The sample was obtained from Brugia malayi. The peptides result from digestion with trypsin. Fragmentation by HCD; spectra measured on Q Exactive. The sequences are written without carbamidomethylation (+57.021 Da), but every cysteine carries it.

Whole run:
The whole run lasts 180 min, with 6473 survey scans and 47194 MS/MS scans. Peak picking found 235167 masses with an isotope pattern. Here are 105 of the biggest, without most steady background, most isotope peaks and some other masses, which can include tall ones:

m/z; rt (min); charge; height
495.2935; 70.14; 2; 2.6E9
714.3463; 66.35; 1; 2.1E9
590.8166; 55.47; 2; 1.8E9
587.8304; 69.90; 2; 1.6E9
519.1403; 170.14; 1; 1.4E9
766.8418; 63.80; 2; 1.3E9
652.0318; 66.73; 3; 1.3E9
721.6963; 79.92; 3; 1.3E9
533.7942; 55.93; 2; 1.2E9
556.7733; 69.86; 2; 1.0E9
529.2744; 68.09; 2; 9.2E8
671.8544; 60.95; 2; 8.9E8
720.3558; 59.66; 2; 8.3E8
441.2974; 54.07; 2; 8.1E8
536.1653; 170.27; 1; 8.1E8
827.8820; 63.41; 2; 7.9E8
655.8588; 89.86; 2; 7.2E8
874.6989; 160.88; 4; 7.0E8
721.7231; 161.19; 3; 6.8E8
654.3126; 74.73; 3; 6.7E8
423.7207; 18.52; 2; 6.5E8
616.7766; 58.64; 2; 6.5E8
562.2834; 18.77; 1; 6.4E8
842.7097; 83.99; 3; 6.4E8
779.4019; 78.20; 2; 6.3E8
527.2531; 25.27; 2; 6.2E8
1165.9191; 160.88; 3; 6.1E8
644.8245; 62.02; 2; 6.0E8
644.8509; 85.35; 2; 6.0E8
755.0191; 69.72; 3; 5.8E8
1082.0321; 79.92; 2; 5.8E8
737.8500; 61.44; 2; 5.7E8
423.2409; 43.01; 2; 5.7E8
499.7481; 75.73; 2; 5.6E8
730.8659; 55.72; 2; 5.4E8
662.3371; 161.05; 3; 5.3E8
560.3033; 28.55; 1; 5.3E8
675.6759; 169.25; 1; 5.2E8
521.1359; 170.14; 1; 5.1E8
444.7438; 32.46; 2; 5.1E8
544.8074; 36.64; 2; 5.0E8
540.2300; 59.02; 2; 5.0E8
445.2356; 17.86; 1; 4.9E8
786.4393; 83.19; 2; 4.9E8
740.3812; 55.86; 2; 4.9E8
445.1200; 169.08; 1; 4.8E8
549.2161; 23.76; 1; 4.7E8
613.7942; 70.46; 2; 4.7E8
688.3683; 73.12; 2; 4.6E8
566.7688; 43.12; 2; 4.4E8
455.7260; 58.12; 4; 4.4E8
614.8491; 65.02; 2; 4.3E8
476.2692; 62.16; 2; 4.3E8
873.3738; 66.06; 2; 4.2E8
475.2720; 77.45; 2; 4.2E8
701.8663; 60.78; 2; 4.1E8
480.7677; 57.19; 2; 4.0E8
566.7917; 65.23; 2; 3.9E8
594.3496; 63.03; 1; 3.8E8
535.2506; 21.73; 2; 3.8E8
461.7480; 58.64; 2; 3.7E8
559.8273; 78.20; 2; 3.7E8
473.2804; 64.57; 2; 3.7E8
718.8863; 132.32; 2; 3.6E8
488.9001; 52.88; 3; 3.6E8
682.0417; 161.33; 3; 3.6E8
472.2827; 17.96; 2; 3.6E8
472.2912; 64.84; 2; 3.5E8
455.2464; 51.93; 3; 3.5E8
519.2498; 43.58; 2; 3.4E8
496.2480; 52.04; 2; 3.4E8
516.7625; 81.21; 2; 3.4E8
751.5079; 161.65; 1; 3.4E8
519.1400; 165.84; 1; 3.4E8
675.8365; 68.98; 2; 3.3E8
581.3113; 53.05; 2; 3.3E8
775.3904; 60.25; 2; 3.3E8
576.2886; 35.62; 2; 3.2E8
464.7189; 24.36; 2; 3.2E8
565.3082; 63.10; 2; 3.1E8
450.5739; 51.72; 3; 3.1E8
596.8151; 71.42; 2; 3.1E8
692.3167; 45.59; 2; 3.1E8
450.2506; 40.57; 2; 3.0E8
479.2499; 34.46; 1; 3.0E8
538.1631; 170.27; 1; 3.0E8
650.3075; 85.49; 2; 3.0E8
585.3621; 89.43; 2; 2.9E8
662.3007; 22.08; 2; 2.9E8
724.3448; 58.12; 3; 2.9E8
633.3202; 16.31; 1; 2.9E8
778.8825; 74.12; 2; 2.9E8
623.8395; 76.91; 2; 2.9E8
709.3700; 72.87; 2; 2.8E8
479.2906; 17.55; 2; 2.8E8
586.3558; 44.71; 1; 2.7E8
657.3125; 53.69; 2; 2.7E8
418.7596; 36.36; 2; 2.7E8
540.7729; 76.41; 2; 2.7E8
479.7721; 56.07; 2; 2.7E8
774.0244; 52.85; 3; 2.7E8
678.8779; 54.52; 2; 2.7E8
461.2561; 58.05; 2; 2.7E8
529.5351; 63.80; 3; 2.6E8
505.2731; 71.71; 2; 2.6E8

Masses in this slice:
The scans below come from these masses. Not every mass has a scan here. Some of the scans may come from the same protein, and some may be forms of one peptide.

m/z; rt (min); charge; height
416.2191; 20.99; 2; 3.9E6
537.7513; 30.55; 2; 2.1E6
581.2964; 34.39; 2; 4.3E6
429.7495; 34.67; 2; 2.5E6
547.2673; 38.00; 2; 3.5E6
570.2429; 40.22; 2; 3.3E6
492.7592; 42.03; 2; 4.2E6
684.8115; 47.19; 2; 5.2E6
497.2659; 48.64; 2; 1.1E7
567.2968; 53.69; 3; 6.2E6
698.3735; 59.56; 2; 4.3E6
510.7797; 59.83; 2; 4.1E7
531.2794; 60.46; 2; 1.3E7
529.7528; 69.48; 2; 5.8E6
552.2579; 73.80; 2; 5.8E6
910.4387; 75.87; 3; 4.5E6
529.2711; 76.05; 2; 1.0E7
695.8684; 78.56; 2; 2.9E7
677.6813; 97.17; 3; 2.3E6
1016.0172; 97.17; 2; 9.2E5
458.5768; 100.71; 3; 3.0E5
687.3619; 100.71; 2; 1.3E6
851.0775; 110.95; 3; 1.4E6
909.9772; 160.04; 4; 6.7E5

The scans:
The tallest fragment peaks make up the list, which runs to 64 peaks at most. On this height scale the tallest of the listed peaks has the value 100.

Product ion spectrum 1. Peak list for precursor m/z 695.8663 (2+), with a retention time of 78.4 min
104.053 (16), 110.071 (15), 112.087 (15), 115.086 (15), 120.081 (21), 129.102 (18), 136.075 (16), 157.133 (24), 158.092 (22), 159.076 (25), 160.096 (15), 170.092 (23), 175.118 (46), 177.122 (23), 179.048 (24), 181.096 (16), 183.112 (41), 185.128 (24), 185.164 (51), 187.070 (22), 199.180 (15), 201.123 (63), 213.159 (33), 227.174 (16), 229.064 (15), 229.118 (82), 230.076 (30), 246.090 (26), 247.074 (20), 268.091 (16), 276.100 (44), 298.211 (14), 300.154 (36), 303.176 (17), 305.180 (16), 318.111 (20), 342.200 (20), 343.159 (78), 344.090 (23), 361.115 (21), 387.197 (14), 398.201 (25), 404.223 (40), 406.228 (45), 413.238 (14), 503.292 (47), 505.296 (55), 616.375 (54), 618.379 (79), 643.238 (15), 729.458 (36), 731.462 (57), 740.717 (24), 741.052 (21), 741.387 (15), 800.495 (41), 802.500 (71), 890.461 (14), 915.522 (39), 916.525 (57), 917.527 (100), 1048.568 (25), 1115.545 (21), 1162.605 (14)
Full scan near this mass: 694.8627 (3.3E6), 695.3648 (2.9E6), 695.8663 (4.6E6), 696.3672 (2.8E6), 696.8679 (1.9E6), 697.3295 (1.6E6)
Labelled peaks: 175.118 -> y1 +R, 303.176 -> y3 +GA, 404.223 -> y4 +T, 503.292 -> y5 +V, 616.375 -> y6 +L, 729.458 -> y7 +L, 800.495 -> y8 +A, 915.522 -> y9 +D, 229.118 -> b2 +LD, 343.159 -> b3 +N, 158.092 -> y1-NH3, 387.197 -> y4-NH3, 643.238 -> b6-NH3, 201.123 -> a2, 298.211 -> internal ALL, 300.154 -> internal DAL, 318.111 -> internal MDA, 361.115 -> internal DNM, 413.238 -> internal DALL, 104.053 -> immonium M, 112.087 -> immonium R-NH3, 916.525 -> y9 isotope, 917.527 -> y9 2nd isotope
Call: LDNMDALLVTGAR at M+2
Estimated probability: 99%
From: Bm7619 (Bm7619, A0A0H5SCY5)

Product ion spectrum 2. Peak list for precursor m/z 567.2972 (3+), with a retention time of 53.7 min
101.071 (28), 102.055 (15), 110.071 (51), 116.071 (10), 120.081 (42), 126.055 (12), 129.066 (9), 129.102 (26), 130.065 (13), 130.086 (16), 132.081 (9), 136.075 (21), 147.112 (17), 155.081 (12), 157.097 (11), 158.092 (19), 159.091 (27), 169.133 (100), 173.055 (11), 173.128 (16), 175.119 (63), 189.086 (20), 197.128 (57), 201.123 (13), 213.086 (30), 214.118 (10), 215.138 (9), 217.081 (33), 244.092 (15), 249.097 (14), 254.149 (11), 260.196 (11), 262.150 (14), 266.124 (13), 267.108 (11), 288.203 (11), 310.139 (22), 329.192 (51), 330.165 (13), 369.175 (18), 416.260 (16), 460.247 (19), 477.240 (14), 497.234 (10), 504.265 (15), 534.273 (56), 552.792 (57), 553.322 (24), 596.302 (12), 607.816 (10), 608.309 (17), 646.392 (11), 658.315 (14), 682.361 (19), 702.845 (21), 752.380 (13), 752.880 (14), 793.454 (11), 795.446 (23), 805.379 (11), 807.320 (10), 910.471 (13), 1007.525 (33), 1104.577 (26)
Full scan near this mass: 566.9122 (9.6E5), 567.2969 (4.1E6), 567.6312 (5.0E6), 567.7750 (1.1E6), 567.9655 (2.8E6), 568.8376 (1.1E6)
Labelled peaks: 175.119 -> y1 +R, 288.203 -> y2 +I, 416.260 -> y3 +Q, 553.322 -> y4 +H, 682.361 -> y5 +E, 795.446 -> y6 +I, 910.471 -> y7 +D, 1007.525 -> y8 +P, 504.265 -> y8++, 1104.577 -> y9 +P, 552.792 -> y9++, 702.845 -> y12++ +GDQ, 752.380 -> y13++ +V, 534.273 -> y14+++ +P, 197.128 -> b2 +VP, 596.302 -> b6, 158.092 -> y1-NH3, 607.816 -> y10-H2O++, 608.309 -> y10-NH3++, 169.133 -> a2, 129.102 -> internal VG-CO, 157.097 -> internal VG, 173.055 -> internal GD, 213.086 -> internal PD, 244.092 -> internal DQ, 249.097 -> internal EH-H2O, 254.149 -> internal PVG, 266.124 -> internal HQ, 267.108 -> internal EH, 310.139 -> internal PPD, 369.175 -> internal PVGD, 497.234 -> internal PVGDQ, 101.071 -> immonium Q, 102.055 -> immonium E, 110.071 -> immonium H, 752.880 -> y13++ isotope
Call: VPVGDQPPDIEHQIR
Estimated probability: 99%
From: Dynamin (bma-dyn-1.1, A0A0J9Y987)

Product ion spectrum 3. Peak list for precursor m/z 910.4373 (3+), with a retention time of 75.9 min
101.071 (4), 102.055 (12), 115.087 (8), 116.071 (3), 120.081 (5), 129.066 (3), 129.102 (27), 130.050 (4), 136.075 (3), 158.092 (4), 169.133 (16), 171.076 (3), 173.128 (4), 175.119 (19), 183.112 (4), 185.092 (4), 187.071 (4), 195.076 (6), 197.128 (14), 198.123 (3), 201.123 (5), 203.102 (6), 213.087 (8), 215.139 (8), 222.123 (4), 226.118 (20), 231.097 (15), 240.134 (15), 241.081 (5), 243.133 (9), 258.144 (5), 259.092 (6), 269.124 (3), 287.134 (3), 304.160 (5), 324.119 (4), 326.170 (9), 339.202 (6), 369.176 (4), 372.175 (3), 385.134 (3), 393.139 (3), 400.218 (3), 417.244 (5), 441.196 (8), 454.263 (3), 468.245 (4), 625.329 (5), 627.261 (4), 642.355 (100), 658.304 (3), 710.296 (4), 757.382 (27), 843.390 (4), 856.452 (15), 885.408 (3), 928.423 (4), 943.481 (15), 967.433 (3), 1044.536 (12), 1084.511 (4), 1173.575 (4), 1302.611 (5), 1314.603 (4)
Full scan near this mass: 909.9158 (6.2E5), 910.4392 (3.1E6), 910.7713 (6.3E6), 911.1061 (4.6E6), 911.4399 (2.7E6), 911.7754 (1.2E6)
Labelled peaks: 175.119 -> y1 +R, 304.160 -> y2 +E, 417.244 -> y3 +L, 642.355 -> y5 +PQ, 757.382 -> y6 +D, 856.452 -> y7 +V, 943.481 -> y8 +S, 1044.536 -> y9 +T, 1173.575 -> y10 +E, 1302.611 -> y11 +E, 258.144 -> b2 +EK, 454.263 -> b4 +PV, 1084.511 -> b10, 1314.603 -> b12 +TE, 843.390 -> b15++ +IEE, 158.092 -> y1-NH3, 287.134 -> y2-NH3, 400.218 -> y3-NH3, 625.329 -> y5-NH3, 240.134 -> b2-H2O, 369.176 -> b7-H2O++, 967.433 -> b9-H2O, 885.408 -> b16-NH3++, 928.423 -> b17-H2O++, 102.055 -> a1, 169.133 -> internal PV-CO, 173.128 -> internal TV-CO, 183.112 -> internal TV-H2O, 185.092 -> internal DP-CO, 187.071 -> internal GE, 197.128 -> internal PV, 198.123 -> internal PQ-CO, 201.123 -> internal TV, 203.102 -> internal ET-CO, 213.087 -> internal DP, 215.139 -> internal EI-CO, 226.118 -> internal PQ, 231.097 -> internal ET, 241.081 -> internal EE-H2O, 243.133 -> internal EI, 259.092 -> internal EE, 326.170 -> internal PVE, 339.202 -> internal PQL, 372.175 -> internal EIE, 441.196 -> internal PVED, 468.245 -> internal PQLE, 627.261 -> internal PVEDGE, 101.071 -> immonium Q
Call: EKPVEDGETVTEIEETSVDPQLER
Estimated probability: 99%
From: Dynamin (bma-dyn-1.1, A0A0J9Y987)

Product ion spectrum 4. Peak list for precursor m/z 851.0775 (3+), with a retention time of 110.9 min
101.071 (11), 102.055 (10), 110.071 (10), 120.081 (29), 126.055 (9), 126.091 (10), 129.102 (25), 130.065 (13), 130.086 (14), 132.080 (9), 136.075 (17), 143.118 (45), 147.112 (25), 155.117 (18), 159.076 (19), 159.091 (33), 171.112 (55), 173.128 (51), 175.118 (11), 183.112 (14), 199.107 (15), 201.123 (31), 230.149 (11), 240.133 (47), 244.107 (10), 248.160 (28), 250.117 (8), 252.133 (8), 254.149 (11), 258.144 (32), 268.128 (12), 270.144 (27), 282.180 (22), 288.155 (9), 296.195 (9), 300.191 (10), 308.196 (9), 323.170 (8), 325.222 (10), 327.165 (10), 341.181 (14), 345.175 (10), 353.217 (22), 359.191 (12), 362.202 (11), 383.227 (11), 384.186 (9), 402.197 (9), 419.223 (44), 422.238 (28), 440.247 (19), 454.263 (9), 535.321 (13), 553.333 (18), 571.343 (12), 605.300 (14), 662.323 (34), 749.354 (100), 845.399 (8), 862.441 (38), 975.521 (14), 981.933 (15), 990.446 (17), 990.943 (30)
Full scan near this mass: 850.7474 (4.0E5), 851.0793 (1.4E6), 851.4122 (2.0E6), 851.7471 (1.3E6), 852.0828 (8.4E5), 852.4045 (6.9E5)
Labelled peaks: none made
Call: no peptide assigned

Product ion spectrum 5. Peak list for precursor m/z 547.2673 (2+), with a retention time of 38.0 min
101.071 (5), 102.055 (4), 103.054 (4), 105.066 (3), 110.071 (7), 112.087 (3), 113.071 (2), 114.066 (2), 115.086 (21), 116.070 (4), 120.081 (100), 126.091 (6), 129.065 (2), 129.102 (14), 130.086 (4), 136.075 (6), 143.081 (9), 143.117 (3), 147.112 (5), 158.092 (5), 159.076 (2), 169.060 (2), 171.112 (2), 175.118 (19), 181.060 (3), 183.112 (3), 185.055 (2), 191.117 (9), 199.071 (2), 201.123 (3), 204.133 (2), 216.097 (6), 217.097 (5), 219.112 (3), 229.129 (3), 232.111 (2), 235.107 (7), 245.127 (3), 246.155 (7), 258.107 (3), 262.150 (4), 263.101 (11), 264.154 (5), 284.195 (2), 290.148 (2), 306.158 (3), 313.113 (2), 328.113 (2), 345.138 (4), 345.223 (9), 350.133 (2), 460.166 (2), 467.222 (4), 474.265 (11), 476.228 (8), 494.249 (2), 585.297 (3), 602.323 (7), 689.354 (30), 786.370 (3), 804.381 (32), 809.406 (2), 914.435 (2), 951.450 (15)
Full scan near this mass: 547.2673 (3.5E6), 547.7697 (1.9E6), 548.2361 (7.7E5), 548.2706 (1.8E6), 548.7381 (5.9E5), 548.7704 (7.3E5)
Labelled peaks: 175.118 -> y1 +R, 246.155 -> y2 +A, 345.223 -> y3 +V, 474.265 -> y4 +E, 602.323 -> y5 +Q, 689.354 -> y6 +S, 804.381 -> y7 +D, 951.450 -> y8 +F, 476.228 -> y8++, 143.081 -> b2 +AA, 290.148 -> b3 +F, 158.092 -> y1-NH3, 229.129 -> y2-NH3, 585.297 -> y5-NH3, 786.370 -> y7-H2O, 467.222 -> y8-H2O++, 115.086 -> a2, 143.117 -> internal VA-CO, 171.112 -> internal VA, 191.117 -> internal AF-CO, 216.097 -> internal SQ, 219.112 -> internal AF, 235.107 -> internal FD-CO, 258.107 -> internal QE, 263.101 -> internal FD, 345.138 -> internal SQE, 350.133 -> internal FDS, 460.166 -> internal DSQE, 101.071 -> immonium Q, 102.055 -> immonium E, 112.087 -> immonium R-NH3, 120.081 -> immonium F
Call: AAFDSQEVAR
Estimated probability: 99%
From: Hsp90 chaperone protein kinase-targeting subunit (Bma-cdc-37, A0A0I9N9Q3)

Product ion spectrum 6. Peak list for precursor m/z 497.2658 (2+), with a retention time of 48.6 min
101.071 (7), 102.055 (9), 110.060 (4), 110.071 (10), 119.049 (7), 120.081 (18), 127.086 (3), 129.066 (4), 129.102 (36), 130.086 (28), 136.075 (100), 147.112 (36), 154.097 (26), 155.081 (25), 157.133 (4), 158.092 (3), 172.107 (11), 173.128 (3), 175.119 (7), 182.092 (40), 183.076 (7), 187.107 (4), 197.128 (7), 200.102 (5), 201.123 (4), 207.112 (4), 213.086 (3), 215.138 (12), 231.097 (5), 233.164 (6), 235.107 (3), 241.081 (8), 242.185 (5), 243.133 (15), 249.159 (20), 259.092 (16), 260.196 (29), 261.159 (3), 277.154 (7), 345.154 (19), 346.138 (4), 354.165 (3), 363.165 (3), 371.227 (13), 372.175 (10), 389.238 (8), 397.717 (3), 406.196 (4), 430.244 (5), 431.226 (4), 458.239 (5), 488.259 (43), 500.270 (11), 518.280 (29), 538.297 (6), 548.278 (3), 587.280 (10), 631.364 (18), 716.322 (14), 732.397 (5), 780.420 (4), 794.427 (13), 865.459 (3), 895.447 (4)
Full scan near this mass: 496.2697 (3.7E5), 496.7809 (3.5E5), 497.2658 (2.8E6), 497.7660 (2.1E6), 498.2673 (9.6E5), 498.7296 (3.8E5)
Labelled peaks: 147.112 -> y1 +K, 260.196 -> y2 +L, 389.238 -> y3 +E, 518.280 -> y4 +E, 631.364 -> y5 +I, 794.427 -> y6 +Y, 397.717 -> y6++, 865.459 -> y7 +A, 200.102 -> b2 +QA, 363.165 -> b3 +Y, 129.102 -> y1-H2O, 130.086 -> y1-NH3, 242.185 -> y2-H2O, 371.227 -> y3-H2O, 500.270 -> y4-H2O, 182.092 -> b2-H2O, 183.076 -> b2-NH3, 345.154 -> b3-H2O, 346.138 -> b3-NH3, 458.239 -> b4-H2O, 587.280 -> b5-H2O, 716.322 -> b6-H2O, 101.071 -> a1, 172.107 -> a2, 488.259 -> p-H2O++, 207.112 -> internal AY-CO, 215.138 -> internal IE-CO, 231.097 -> internal EE-CO, 235.107 -> internal AY, 241.081 -> internal EE-H2O, 243.133 -> internal IE, 249.159 -> internal YI-CO, 259.092 -> internal EE, 277.154 -> internal YI, 354.165 -> internal IEE-H2O, 372.175 -> internal IEE, 406.196 -> internal YIE, 102.055 -> immonium E, 136.075 -> immonium Y
Call: QAYIEELK
Estimated probability: 99%
From: Bm7619 (Bm7619, A0A0H5SCY5)

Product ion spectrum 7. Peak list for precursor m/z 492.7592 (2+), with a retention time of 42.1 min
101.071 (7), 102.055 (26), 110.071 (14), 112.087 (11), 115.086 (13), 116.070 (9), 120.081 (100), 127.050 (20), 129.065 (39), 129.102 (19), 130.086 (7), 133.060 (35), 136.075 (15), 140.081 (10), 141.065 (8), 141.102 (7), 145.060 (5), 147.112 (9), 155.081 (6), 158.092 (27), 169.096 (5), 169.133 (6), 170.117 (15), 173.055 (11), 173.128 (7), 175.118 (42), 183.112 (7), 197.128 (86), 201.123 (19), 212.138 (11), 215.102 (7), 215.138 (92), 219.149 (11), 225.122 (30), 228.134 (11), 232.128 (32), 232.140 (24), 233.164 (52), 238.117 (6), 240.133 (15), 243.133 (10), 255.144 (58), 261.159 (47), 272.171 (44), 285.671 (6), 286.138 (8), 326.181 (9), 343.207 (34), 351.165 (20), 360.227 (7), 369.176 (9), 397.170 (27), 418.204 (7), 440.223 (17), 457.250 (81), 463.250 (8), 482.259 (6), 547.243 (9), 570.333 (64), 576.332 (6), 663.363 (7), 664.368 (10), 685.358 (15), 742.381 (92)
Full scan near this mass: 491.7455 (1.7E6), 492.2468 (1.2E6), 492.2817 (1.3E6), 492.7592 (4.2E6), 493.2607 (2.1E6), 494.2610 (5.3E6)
Labelled peaks: 175.118 -> y1 +R, 272.171 -> y2 +P, 343.207 -> y3 +A, 457.250 -> y4 +N, 570.333 -> y5 +I, 285.671 -> y5++, 685.358 -> y6 +D, 742.381 -> y7 +G, 243.133 -> b2 +EI, 158.092 -> y1-NH3, 255.144 -> y2-NH3, 326.181 -> y3-NH3, 440.223 -> y4-NH3, 225.122 -> b2-H2O, 397.170 -> b4-H2O, 102.055 -> a1, 215.138 -> a2, 141.102 -> internal AP-CO, 145.060 -> internal GD-CO, 169.096 -> internal AP, 173.055 -> internal GD, 228.134 -> internal IN, 286.138 -> internal IGD, 112.087 -> immonium R-NH3
Call: EIGDINAPR
Estimated probability: 99%
From: RNA polymerase II subunit A C-terminal domain phosphatase (bma-fcp-1, A0A0H5SGE9)

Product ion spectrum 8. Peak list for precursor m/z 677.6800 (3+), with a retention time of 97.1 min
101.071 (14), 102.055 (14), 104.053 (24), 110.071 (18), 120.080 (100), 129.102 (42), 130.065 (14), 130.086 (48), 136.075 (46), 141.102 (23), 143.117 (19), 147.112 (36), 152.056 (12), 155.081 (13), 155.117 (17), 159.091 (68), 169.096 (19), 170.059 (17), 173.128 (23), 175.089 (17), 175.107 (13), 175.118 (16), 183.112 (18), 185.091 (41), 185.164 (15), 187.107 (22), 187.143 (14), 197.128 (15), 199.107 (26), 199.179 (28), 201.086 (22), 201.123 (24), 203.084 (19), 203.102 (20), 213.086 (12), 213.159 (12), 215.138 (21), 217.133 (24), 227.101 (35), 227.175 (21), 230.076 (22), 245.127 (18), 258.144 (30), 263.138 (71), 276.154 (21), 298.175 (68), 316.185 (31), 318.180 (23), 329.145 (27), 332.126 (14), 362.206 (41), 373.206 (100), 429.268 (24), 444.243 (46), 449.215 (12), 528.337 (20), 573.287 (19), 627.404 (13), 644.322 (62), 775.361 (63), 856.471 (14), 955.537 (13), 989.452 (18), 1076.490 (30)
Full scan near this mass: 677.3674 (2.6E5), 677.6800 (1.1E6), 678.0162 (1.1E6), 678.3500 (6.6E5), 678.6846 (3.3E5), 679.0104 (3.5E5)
Labelled peaks: 147.112 -> y1 +K, 276.154 -> y2 +E, 373.206 -> y3 +P, 187.107 -> y3++, 444.243 -> y4 +A, 573.287 -> y5 +E, 644.322 -> y6 +A, 775.361 -> y7 +M, 989.452 -> y9 +DV, 1076.490 -> y10 +S, 203.102 -> b2 +TT, 316.185 -> b3 +L, 429.268 -> b4 +L, 528.337 -> b5 +V, 627.404 -> b6 +V, 856.471 -> b8 +DN, 955.537 -> b9 +V, 129.102 -> y1-H2O, 130.086 -> y1-NH3, 258.144 -> y2-H2O, 185.091 -> b2-H2O, 298.175 -> b3-H2O, 175.107 -> a2, 141.102 -> internal AP-CO, 169.096 -> internal AP, 175.089 -> internal MA-CO, 185.164 -> internal LV-CO, 187.143 -> internal TL-CO, 197.128 -> internal TL-H2O, 199.107 -> internal PE-CO, 199.179 -> internal LL-CO, 201.086 -> internal AE, 203.084 -> internal MA, 213.159 -> internal LV, 215.138 -> internal TL, 227.101 -> internal PE, 227.175 -> internal LL, 230.076 -> internal DN, 329.145 -> internal VDN, 332.126 -> internal MAE, 102.055 -> immonium E, 104.053 -> immonium M
Call: TTLLVVDNVSDVMAEAPEK
Estimated probability: 99%
From: Bm7619 (Bm7619, A0A0H5SCY5)

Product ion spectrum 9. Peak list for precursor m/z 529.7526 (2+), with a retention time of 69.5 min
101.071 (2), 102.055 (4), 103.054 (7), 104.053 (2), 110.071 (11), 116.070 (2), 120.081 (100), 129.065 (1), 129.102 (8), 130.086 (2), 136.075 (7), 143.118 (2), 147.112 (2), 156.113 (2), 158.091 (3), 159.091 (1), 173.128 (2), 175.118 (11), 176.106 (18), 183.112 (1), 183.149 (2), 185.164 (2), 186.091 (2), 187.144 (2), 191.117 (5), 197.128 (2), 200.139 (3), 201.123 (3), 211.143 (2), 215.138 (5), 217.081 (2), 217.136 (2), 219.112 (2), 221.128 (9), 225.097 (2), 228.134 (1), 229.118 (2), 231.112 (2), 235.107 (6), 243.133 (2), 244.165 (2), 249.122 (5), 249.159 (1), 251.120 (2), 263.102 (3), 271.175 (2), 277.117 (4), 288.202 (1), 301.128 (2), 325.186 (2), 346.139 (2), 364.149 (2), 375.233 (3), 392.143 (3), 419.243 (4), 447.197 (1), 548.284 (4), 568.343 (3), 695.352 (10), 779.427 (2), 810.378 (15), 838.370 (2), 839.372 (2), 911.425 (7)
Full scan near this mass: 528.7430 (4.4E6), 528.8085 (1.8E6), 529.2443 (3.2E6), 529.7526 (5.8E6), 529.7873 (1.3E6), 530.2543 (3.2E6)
Labelled peaks: 175.118 -> y1 +R, 288.202 -> y2 +I, 419.243 -> y3 +M, 548.284 -> y4 +E, 695.352 -> y5 +F, 810.378 -> y6 +D, 911.425 -> y7 +T, 249.122 -> b2 +FT, 364.149 -> b3 +D, 158.091 -> y1-NH3, 271.175 -> y2-NH3, 231.112 -> b2-H2O, 346.139 -> b3-H2O, 221.128 -> a2, 217.081 -> internal TD, 235.107 -> internal DF-CO, 263.102 -> internal DF, 277.117 -> internal FE, 392.143 -> internal DFE, 102.055 -> immonium E, 104.053 -> immonium M, 120.081 -> immonium F
Call: FTDFEMIR
Estimated probability: 99%
From: Dynamin (bma-dyn-1.1, A0A0J9Y987)

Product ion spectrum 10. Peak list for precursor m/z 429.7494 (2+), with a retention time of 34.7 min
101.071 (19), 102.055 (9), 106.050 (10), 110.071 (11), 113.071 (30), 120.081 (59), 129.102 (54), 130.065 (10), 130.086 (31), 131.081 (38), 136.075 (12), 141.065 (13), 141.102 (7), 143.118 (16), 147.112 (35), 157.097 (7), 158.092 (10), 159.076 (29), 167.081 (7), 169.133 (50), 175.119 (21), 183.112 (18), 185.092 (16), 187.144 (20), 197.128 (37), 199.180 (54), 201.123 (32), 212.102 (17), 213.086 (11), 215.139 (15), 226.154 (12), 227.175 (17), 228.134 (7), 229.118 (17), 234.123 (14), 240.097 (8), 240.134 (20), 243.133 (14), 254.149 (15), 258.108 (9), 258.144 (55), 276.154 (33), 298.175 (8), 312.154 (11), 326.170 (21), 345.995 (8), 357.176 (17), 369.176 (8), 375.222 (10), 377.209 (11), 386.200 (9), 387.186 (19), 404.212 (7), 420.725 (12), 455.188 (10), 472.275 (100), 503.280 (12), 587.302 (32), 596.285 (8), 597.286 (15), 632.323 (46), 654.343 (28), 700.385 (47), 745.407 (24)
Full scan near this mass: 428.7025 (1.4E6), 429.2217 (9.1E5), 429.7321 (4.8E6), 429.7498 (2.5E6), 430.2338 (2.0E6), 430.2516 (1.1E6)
Labelled peaks: 147.112 -> y1 +K, 276.154 -> y2 +E, 404.212 -> y3 +Q, 503.280 -> y4 +V, 632.323 -> y5 +E, 745.407 -> y6 +L, 227.175 -> b2 +IL, 129.102 -> y1-H2O, 130.086 -> y1-NH3, 258.144 -> y2-H2O, 386.200 -> y3-H2O, 387.186 -> y3-NH3, 199.180 -> a2, 357.176 -> internal EVQ, 101.071 -> immonium Q, 102.055 -> immonium E
Call: ILEVQEK
Estimated probability: 98%
From: Hsp90 chaperone protein kinase-targeting subunit (Bma-cdc-37, A0A0I9N9Q3)

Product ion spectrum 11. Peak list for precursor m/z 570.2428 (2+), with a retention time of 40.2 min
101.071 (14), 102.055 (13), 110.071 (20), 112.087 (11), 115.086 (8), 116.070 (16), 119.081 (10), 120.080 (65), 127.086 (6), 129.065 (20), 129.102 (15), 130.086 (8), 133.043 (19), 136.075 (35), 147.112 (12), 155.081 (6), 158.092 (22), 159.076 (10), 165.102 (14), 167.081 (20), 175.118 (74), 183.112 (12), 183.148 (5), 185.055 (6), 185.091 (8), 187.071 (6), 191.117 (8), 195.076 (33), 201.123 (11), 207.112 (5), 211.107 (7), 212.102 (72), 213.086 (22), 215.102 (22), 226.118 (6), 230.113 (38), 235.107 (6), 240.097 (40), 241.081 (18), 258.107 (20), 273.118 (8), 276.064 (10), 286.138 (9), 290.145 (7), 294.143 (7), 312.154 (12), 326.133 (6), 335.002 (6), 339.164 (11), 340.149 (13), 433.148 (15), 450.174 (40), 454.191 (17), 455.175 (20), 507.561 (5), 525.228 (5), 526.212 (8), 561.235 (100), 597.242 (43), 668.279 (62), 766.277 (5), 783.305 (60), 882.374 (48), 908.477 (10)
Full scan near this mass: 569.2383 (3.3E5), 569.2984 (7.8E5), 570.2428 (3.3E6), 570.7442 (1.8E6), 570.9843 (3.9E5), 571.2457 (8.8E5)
Labelled peaks: 175.118 -> y1 +R, 290.145 -> y2 +D, 450.174 -> y3 +C, 597.242 -> y4 +F, 668.279 -> y5 +A, 783.305 -> y6 +D, 882.374 -> y7 +V, 258.107 -> b2 +QE, 158.092 -> y1-NH3, 273.118 -> y2-NH3, 433.148 -> y3-NH3, 326.133 -> y5-NH3++, 766.277 -> y6-NH3, 240.097 -> b2-H2O, 241.081 -> b2-NH3, 339.164 -> b3-H2O, 340.149 -> b3-NH3, 454.191 -> b4-H2O, 455.175 -> b4-NH3, 525.228 -> b5-H2O, 526.212 -> b5-NH3, 101.071 -> a1, 230.113 -> a2, 561.235 -> p-H2O++, 159.076 -> internal DA-CO, 187.071 -> internal DA, 215.102 -> internal VD, 276.064 -> internal CD, 286.138 -> internal VDA, 102.055 -> immonium E, 112.087 -> immonium R-NH3, 120.080 -> immonium F, 133.043 -> immonium C(cam)
Call: QEVDAFCDR
Estimated probability: 99%
From: Hsp90 chaperone protein kinase-targeting subunit (Bma-cdc-37, A0A0I9N9Q3)

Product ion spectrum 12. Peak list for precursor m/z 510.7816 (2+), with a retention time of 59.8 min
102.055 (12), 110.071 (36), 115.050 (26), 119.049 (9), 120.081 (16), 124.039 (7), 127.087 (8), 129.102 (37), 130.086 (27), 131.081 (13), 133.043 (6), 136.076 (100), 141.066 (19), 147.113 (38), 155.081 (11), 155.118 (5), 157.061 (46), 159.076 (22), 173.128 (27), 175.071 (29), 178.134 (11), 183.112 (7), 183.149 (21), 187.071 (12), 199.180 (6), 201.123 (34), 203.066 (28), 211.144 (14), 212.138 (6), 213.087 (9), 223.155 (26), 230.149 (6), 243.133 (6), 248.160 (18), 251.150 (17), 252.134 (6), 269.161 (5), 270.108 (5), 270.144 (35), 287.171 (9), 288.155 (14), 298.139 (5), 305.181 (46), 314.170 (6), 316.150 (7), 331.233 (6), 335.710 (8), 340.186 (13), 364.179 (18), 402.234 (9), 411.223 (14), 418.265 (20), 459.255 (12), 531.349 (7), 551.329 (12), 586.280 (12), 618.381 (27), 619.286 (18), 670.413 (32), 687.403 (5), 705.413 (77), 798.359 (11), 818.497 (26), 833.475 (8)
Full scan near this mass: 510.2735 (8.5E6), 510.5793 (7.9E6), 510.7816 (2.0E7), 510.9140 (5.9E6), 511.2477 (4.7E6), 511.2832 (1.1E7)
Labelled peaks: 147.113 -> y1 +K, 248.160 -> y2 +T, 305.181 -> y3 +G, 418.265 -> y4 +I, 531.349 -> y5 +L, 618.381 -> y6 +S, 705.413 -> y7 +S, 818.497 -> y8 +I, 203.066 -> b2 +SD, 316.150 -> b3 +I, 129.102 -> y1-H2O, 130.086 -> y1-NH3, 230.149 -> y2-H2O, 287.171 -> y3-H2O, 687.403 -> y7-H2O, 298.139 -> b3-H2O, 175.071 -> a2, 288.155 -> a3
Call: SDISSLIGTK
Estimated probability: 99%
From: Bm7619 (Bm7619, A0A0H5SCY5)

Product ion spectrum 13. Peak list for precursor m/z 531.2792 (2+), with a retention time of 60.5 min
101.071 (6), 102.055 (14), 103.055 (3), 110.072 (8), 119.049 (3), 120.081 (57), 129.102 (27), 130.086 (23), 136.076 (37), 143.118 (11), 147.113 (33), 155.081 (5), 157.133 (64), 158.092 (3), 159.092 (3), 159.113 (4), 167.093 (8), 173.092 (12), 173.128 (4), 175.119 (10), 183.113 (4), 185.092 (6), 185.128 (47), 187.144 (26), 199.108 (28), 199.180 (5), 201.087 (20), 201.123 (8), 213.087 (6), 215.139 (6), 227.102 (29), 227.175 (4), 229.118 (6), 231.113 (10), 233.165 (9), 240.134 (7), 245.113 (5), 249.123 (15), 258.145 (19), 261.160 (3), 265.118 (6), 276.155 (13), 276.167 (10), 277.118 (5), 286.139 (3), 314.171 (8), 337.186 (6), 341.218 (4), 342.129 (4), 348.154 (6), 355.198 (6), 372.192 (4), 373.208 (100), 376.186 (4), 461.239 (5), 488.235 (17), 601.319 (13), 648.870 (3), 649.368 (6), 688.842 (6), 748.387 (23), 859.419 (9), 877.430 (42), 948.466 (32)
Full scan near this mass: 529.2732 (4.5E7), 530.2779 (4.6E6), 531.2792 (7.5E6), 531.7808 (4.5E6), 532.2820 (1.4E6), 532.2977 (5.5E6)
Labelled peaks: 147.113 -> y1 +K, 276.155 -> y2 +E, 373.208 -> y3 +P, 488.235 -> y4 +D, 601.319 -> y5 +L, 748.387 -> y6 +F, 877.430 -> y7 +E, 948.466 -> y8 +A, 185.128 -> b2 +IA, 314.171 -> b3 +E, 461.239 -> b4 +F, 129.102 -> y1-H2O, 130.086 -> y1-NH3, 258.145 -> y2-H2O, 355.198 -> y3-H2O, 859.419 -> y7-H2O, 157.133 -> a2, 173.092 -> internal AE-CO, 185.092 -> internal DP-CO, 199.108 -> internal PE-CO, 201.087 -> internal AE, 201.123 -> internal LD-CO, 213.087 -> internal DP, 227.102 -> internal PE, 229.118 -> internal LD, 233.165 -> internal FL-CO, 249.123 -> internal EF-CO, 261.160 -> internal FL, 277.118 -> internal EF, 342.129 -> internal DPE, 348.154 -> internal AEF, 376.186 -> internal FLD, 102.055 -> immonium E, 120.081 -> immonium F
Call: IAEFLDPEK
Estimated probability: 99%
From: RNA polymerase II subunit A C-terminal domain phosphatase (bma-fcp-1, A0A0H5SGE9)

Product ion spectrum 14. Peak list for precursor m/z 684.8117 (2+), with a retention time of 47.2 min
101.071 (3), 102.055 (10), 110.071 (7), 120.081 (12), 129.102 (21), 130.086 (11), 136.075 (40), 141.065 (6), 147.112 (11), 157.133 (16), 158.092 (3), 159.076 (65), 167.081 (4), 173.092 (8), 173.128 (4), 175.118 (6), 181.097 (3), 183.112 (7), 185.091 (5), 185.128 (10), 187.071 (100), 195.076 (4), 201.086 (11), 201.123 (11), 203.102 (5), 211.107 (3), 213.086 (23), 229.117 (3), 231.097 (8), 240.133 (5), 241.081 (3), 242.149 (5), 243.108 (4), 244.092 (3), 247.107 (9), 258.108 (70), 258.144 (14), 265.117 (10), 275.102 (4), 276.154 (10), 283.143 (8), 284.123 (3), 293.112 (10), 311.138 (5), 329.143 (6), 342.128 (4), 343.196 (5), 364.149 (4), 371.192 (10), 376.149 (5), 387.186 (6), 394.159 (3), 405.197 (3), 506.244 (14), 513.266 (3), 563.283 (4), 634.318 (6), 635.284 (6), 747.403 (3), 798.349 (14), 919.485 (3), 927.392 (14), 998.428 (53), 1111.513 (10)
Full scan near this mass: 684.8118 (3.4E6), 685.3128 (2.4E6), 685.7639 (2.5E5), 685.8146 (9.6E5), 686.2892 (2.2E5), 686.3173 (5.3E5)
Labelled peaks: 147.112 -> y1 +K, 276.154 -> y2 +E, 405.197 -> y3 +E, 506.244 -> y4 +T, 635.284 -> y5 +E, 798.349 -> y6 +Y, 927.392 -> y7 +E, 998.428 -> y8 +A, 1111.513 -> y9 +I, 187.071 -> b2 +DA, 258.108 -> b3 +A, 371.192 -> b4 +I, 129.102 -> y1-H2O, 130.086 -> y1-NH3, 258.144 -> y2-H2O, 387.186 -> y3-H2O, 159.076 -> a2, 343.196 -> a4, 157.133 -> internal AI-CO, 173.092 -> internal AE-CO, 185.128 -> internal AI, 201.086 -> internal AE, 203.102 -> internal ET-CO, 213.086 -> internal ET-H2O, 231.097 -> internal ET, 265.117 -> internal EY-CO, 275.102 -> internal EY-H2O, 293.112 -> internal EY, 364.149 -> internal AEY, 376.149 -> internal YET-H2O, 394.159 -> internal YET, 102.055 -> immonium E, 136.075 -> immonium Y
Call: DAAIAEYETEEK
Estimated probability: 99%
From: Hsp90 chaperone protein kinase-targeting subunit (Bma-cdc-37, A0A0I9N9Q3)

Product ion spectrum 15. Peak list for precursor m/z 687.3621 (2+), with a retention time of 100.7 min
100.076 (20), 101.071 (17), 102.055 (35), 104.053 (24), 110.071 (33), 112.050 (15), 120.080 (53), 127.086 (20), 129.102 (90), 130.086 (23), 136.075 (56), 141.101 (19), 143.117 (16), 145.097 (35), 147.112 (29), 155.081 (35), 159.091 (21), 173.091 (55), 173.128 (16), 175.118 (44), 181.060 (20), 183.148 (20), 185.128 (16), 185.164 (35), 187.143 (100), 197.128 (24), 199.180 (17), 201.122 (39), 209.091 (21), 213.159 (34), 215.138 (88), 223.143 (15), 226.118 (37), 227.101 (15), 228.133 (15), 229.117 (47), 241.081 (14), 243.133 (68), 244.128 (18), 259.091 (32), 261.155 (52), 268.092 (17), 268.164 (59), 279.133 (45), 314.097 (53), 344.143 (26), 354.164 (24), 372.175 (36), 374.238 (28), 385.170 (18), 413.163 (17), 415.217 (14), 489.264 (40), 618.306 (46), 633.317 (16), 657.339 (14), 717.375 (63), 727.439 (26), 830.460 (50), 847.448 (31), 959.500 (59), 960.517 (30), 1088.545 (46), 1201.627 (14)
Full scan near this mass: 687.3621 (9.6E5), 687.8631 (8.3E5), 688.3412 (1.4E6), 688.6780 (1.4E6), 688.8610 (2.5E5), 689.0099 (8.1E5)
Labelled peaks: 147.112 -> y1 +K, 261.155 -> y2 +N, 374.238 -> y3 +L, 489.264 -> y4 +D, 618.306 -> y5 +E, 717.375 -> y6 +V, 830.460 -> y7 +L, 959.500 -> y8 +E, 1088.545 -> y9 +E, 1201.627 -> y10 +L, 173.091 -> b2 +AT, 415.217 -> b4 +LE, 657.339 -> b6 +EL, 129.102 -> y1-H2O, 130.086 -> y1-NH3, 244.128 -> y2-NH3, 155.081 -> b2-H2O, 268.164 -> b3-H2O, 145.097 -> a2, 344.143 -> internal VED, 354.164 -> internal LEE-H2O, 372.175 -> internal LEE, 102.055 -> immonium E
Call: ATLEELVEDLNK
Estimated probability: 99%
From: BMA-DYS-1, isoform g (Bma-dys-1, A0A1P6BXL6)

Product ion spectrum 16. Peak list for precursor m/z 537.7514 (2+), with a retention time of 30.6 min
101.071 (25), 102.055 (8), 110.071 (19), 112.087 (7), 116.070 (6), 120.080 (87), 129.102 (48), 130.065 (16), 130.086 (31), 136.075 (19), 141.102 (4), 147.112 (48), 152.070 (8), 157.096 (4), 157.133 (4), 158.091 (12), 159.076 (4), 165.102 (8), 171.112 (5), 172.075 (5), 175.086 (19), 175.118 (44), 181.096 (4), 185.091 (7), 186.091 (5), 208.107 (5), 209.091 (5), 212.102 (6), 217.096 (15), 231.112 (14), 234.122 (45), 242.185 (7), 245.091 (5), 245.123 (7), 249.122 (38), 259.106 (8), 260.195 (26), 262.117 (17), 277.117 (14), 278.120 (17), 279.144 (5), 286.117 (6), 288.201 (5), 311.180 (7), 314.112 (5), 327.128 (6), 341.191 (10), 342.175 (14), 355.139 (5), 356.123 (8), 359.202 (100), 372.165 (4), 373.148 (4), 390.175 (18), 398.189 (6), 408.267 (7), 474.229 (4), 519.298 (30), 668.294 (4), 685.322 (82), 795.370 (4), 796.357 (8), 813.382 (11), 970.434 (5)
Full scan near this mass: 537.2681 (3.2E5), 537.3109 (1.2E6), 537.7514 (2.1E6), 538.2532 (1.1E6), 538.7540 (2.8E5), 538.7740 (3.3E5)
Labelled peaks: 175.118 -> y1 +R, 359.202 -> y3 +PS, 474.229 -> y4 +D, 685.322 -> y6 +PN, 813.382 -> y7 +Q, 262.117 -> b2 +NF, 390.175 -> b3 +Q, 158.091 -> y1-NH3, 245.123 -> y2-NH3, 341.191 -> y3-H2O, 342.175 -> y3-NH3, 668.294 -> y6-NH3, 795.370 -> y7-H2O, 796.357 -> y7-NH3, 398.189 -> y7-H2O++, 245.091 -> b2-NH3, 372.165 -> b3-H2O, 373.148 -> b3-NH3, 234.122 -> a2, 157.096 -> internal PS-CO, 185.091 -> internal PS, 212.102 -> internal PN, 327.128 -> internal PND, 101.071 -> immonium Q, 112.087 -> immonium R-NH3, 120.080 -> immonium F
Call: NFQPNDPSR
Estimated probability: 99%
From: Dynamin (bma-dyn-1.1, A0A0J9Y987)

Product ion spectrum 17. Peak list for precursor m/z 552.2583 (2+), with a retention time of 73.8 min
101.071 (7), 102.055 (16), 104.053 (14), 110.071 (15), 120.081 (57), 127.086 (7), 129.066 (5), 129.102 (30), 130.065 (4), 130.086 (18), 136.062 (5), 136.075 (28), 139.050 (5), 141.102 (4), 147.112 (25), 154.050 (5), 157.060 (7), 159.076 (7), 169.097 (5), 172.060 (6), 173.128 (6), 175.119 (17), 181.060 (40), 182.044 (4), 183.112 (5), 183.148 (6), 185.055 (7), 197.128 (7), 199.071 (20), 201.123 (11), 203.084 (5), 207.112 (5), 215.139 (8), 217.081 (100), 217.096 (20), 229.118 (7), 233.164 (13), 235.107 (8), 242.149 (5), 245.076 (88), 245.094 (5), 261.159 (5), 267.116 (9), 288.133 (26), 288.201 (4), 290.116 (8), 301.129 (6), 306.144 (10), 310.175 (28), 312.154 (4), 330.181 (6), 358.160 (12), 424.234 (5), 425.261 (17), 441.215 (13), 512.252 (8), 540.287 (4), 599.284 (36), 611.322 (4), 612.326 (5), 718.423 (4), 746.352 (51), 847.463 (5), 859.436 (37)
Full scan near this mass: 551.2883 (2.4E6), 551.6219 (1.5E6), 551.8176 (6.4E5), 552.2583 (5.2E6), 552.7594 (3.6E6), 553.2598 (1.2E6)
Labelled peaks: 147.112 -> y1 +K, 310.175 -> y2 +Y, 441.215 -> y3 +M, 512.252 -> y4 +A, 599.284 -> y5 +S, 746.352 -> y6 +F, 859.436 -> y7 +L, 245.076 -> b2 +DE, 358.160 -> b3 +L, 129.102 -> y1-H2O, 130.086 -> y1-NH3, 217.081 -> a2, 159.076 -> internal SA, 203.084 -> internal AM, 207.112 -> internal FS-CO, 217.096 -> internal FS-H2O, 233.164 -> internal LF-CO, 235.107 -> internal FS, 261.159 -> internal LF, 288.133 -> internal FSA-H2O, 290.116 -> internal SAM, 306.144 -> internal FSA, 102.055 -> immonium E, 104.053 -> immonium M, 120.081 -> immonium F, 136.075 -> immonium Y
Call: DELFSAMYK
Estimated probability: 99%
From: RNA polymerase II subunit A C-terminal domain phosphatase (bma-fcp-1, A0A0H5SGE9)

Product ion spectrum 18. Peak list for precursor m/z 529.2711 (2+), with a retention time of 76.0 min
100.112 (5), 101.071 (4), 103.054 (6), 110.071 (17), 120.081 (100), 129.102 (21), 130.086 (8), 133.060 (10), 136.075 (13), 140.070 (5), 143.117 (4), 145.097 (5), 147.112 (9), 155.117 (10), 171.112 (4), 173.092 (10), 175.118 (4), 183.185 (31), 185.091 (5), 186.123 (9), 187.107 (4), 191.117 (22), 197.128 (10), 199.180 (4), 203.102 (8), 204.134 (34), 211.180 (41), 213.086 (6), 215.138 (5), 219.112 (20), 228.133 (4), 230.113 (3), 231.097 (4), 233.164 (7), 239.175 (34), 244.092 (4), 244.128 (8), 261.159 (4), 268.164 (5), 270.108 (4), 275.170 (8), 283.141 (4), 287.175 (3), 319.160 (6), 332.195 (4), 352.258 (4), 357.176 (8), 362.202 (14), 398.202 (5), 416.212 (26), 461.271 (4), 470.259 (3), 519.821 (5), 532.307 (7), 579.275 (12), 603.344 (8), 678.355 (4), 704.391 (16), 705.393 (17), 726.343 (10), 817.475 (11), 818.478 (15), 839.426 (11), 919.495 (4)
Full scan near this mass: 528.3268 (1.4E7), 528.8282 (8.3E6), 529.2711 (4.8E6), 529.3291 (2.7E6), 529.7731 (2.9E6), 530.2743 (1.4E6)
Labelled peaks: 147.112 -> y1 +K, 204.134 -> y2 +G, 319.160 -> y3 +D, 416.212 -> y4 +P, 579.275 -> y5 +Y, 726.343 -> y6 +F, 839.426 -> y7 +L, 219.112 -> b2 +FA, 332.195 -> b3 +L, 129.102 -> y1-H2O, 130.086 -> y1-NH3, 186.123 -> y2-H2O, 187.107 -> y2-NH3, 398.202 -> y4-H2O, 191.117 -> a2, 270.108 -> internal PDG, 120.081 -> immonium F, 136.075 -> immonium Y
Call: FALFYPDGK
Estimated probability: 99%
From: Dynamin (bma-dyn-1.1, A0A0J9Y987)

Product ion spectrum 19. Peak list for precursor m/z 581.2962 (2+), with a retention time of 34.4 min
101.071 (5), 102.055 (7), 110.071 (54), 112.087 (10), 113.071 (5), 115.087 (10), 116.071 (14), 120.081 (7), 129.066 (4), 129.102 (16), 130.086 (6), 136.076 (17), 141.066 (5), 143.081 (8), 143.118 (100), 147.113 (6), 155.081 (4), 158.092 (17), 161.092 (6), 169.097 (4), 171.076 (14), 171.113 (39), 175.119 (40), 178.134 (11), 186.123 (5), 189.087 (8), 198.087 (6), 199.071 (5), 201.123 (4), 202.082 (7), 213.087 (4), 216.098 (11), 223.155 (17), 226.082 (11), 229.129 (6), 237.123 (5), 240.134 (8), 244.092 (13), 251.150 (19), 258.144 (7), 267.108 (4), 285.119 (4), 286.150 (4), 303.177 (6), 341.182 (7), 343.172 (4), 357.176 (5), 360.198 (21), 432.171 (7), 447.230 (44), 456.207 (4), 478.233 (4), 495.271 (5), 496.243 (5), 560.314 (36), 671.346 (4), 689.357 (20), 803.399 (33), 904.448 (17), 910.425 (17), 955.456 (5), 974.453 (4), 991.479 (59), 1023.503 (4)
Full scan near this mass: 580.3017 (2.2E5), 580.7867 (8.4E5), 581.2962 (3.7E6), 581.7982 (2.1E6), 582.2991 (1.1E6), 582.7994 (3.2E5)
Labelled peaks: 175.119 -> y1 +R, 303.177 -> y3 +GA, 360.198 -> y4 +G, 447.230 -> y5 +S, 560.314 -> y6 +L, 689.357 -> y7 +E, 803.399 -> y8 +N, 904.448 -> y9 +T, 991.479 -> y10 +S, 496.243 -> y10++, 171.113 -> b2 +AV, 258.144 -> b3 +S, 158.092 -> y1-NH3, 229.129 -> y2-NH3, 286.150 -> y3-NH3, 343.172 -> y4-NH3, 671.346 -> y7-H2O, 974.453 -> y10-NH3, 240.134 -> b3-H2O, 341.182 -> b4-H2O, 456.207 -> b5-NH3, 143.118 -> a2, 101.071 -> internal GA-CO, 129.066 -> internal GA, 161.092 -> internal ST-CO, 171.076 -> internal ST-H2O, 189.087 -> internal ST, 198.087 -> internal TN-H2O, 201.123 -> internal LS, 202.082 -> internal SGG, 216.098 -> internal TN, 226.082 -> internal NE-H2O, 244.092 -> internal NE, 357.176 -> internal NEL, 432.171 -> internal STNE, 102.055 -> immonium E, 112.087 -> immonium R-NH3
Call: AVSTNELSGGAR
Estimated probability: 99%
From: Dynamin (bma-dyn-1.1, A0A0J9Y987)

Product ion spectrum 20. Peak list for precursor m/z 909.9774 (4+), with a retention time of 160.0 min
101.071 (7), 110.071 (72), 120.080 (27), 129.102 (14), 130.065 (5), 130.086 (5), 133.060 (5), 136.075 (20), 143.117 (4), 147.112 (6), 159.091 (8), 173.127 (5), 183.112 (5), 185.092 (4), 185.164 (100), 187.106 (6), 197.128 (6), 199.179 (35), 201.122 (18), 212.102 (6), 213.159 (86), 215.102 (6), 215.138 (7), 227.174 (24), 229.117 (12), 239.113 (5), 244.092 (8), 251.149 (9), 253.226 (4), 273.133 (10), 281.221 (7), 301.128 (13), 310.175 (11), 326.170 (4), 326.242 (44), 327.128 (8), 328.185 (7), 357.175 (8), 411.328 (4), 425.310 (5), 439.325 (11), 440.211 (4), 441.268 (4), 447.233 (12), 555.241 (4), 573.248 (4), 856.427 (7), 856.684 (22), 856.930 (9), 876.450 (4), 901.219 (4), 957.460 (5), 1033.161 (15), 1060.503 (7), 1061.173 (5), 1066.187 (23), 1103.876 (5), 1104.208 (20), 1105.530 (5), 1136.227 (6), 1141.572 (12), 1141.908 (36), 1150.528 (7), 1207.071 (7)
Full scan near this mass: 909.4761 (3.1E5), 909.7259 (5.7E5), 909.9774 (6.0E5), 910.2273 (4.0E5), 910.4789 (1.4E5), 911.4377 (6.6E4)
Labelled peaks: 147.112 -> y1 +K, 310.175 -> y2 +Y, 447.233 -> y3 +H, 1033.161 -> y26+++, 1066.187 -> y27+++ +V, 1103.876 -> y28+++ +L, 1141.572 -> y29+++ +L, 856.427 -> y29++++, 213.159 -> b2 +LV, 326.242 -> b3 +L, 439.325 -> b4 +L, 129.102 -> y1-H2O, 130.086 -> y1-NH3, 185.164 -> a2, 411.328 -> a4, 187.106 -> internal VD-CO, 197.128 -> internal TL-H2O, 199.179 -> internal LL-CO, 201.122 -> internal DL-CO, 215.102 -> internal VD, 215.138 -> internal TL, 227.174 -> internal LL, 229.117 -> internal DL, 239.113 -> internal HT, 244.092 -> internal DQ, 251.149 -> internal IH, 273.133 -> internal HY-CO, 301.128 -> internal HY, 328.185 -> internal LVD, 357.175 -> internal LDQ, 425.310 -> internal VLLV, 441.268 -> internal LLVD, 101.071 -> immonium Q, 110.071 -> immonium H, 120.080 -> immonium F, 136.075 -> immonium Y, 856.684 -> y29++++ isotope, 856.930 -> y29++++ 2nd isotope, 1104.208 -> y28+++ isotope, 1141.908 -> y29+++ isotope
Call: LVLLVDLDQTLIHTTNHTFNLENDTDVLHYK at M+2
Estimated probability: 45%
Runners-up: LVLLVDLDQTLIHTTN[+0.9840]HTFNLENDTDVLHYK at M+1 (prob. 5%); LVLLVDLDQTLIHTTNHTFN[+0.9840]LENDTDVLHYK at M+1 (prob. 5%); none of these (prob. 45%)
From: RNA polymerase II subunit A C-terminal domain phosphatase (bma-fcp-1, A0A0H5SGE9), if the peptide is right

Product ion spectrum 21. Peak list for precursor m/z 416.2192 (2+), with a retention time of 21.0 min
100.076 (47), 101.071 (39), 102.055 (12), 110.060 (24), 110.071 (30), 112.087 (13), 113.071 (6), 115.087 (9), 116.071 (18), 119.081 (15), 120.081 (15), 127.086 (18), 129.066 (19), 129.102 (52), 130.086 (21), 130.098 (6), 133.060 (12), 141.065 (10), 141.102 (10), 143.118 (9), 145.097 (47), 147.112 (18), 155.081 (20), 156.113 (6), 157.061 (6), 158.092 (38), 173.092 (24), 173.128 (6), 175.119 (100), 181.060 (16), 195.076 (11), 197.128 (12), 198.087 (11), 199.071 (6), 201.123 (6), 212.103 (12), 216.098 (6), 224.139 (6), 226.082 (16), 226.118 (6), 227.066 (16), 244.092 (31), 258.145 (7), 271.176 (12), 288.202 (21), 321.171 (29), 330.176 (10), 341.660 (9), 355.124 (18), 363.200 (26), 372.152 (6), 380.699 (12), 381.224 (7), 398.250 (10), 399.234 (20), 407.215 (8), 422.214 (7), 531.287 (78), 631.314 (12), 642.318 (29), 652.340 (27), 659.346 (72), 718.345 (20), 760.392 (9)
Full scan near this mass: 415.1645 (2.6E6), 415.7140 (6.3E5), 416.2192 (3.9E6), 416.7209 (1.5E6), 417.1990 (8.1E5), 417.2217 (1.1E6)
Labelled peaks: 175.119 -> y1 +R, 288.202 -> y2 +L, 531.287 -> y4 +DQ, 659.346 -> y5 +Q, 330.176 -> y5++, 760.392 -> y6 +T, 380.699 -> y6++, 173.092 -> b2 +AT, 158.092 -> y1-NH3, 271.176 -> y2-NH3, 398.250 -> y3-H2O, 399.234 -> y3-NH3, 642.318 -> y5-NH3, 321.171 -> y5-H2O++, 155.081 -> b2-H2O, 145.097 -> a2, 407.215 -> p-H2O++, 216.098 -> internal QD-CO, 244.092 -> internal QD, 372.152 -> internal QDQ, 101.071 -> immonium Q, 112.087 -> immonium R-NH3
Call: ATQDQLR
Estimated probability: 80%
Runners-up: none of these (prob. 20%)
From: BMA-PQN-59 (Bma-pqn-59, A0A0K0JIU2), if the peptide is right

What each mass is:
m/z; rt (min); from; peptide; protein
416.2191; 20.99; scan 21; ATQDQLR (uncertain); Bma-pqn-59, if the peptide is right
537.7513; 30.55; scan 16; NFQPNDPSR; bma-dyn-1.1
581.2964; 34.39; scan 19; AVSTNELSGGAR; bma-dyn-1.1
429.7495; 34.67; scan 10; ILEVQEK; Bma-cdc-37
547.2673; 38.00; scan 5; AAFDSQEVAR; Bma-cdc-37
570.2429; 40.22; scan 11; QEVDAFCDR; Bma-cdc-37
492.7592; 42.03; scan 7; EIGDINAPR; bma-fcp-1
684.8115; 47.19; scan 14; DAAIAEYETEEK; Bma-cdc-37
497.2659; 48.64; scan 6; QAYIEELK; Bm7619 (A0A0H5SCY5)
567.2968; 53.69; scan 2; VPVGDQPPDIEHQIR; bma-dyn-1.1
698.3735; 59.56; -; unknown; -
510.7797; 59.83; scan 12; SDISSLIGTK; Bm7619 (A0A0H5SCY5)
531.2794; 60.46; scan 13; IAEFLDPEK; bma-fcp-1
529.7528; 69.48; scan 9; FTDFEMIR; bma-dyn-1.1
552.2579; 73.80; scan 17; DELFSAMYK; bma-fcp-1
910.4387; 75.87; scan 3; EKPVEDGETVTEIEETSVDPQLER; bma-dyn-1.1
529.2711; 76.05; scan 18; FALFYPDGK; bma-dyn-1.1
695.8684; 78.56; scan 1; LDNMDALLVTGAR at M+2; Bm7619 (A0A0H5SCY5)
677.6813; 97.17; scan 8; TTLLVVDNVSDVMAEAPEK; Bm7619 (A0A0H5SCY5)
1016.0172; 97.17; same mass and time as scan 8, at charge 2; TTLLVVDNVSDVMAEAPEK; Bm7619 (A0A0H5SCY5)
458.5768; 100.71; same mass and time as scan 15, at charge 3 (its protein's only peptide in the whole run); ATLEELVEDLNK; Bma-dys-1 (rests on one peptide)
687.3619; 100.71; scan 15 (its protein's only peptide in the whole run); ATLEELVEDLNK; Bma-dys-1 (rests on one peptide)
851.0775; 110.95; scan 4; unknown; -
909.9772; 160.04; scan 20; LVLLVDLDQTLIHTTNHTFNLENDTDVLHYK at M+2 (only a guess); bma-fcp-1, if the peptide is right

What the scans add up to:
- Scans 1, 6, 8 and 12: 4 peptides of Bm7619 (Bm7619, A0A0H5SCY5). These scans cover residues 185-192, 211-233 and 252-270 of its 323 residues.
- Scans 2, 3, 9, 16, 18 and 19: 6 peptides of Dynamin (bma-dyn-1.1, A0A0J9Y987). These scans cover residues 94-101, 146-160, 319-327, 354-365, 585-593 and 629-652 of its 844 residues.
- Scans 5, 10, 11 and 14: 4 peptides of Hsp90 chaperone protein kinase-targeting subunit (Bma-cdc-37, A0A0I9N9Q3). These scans cover residues 90-96, 285-293, 303-314 and 340-349 of its 390 residues.
- Scans 7, 13 and 17: 3 peptides of RNA polymerase II subunit A C-terminal domain phosphatase (bma-fcp-1, A0A0H5SGE9). These scans cover residues 218-226, 237-245 and 287-295 of its 576 residues. Scan 20 may belong here too.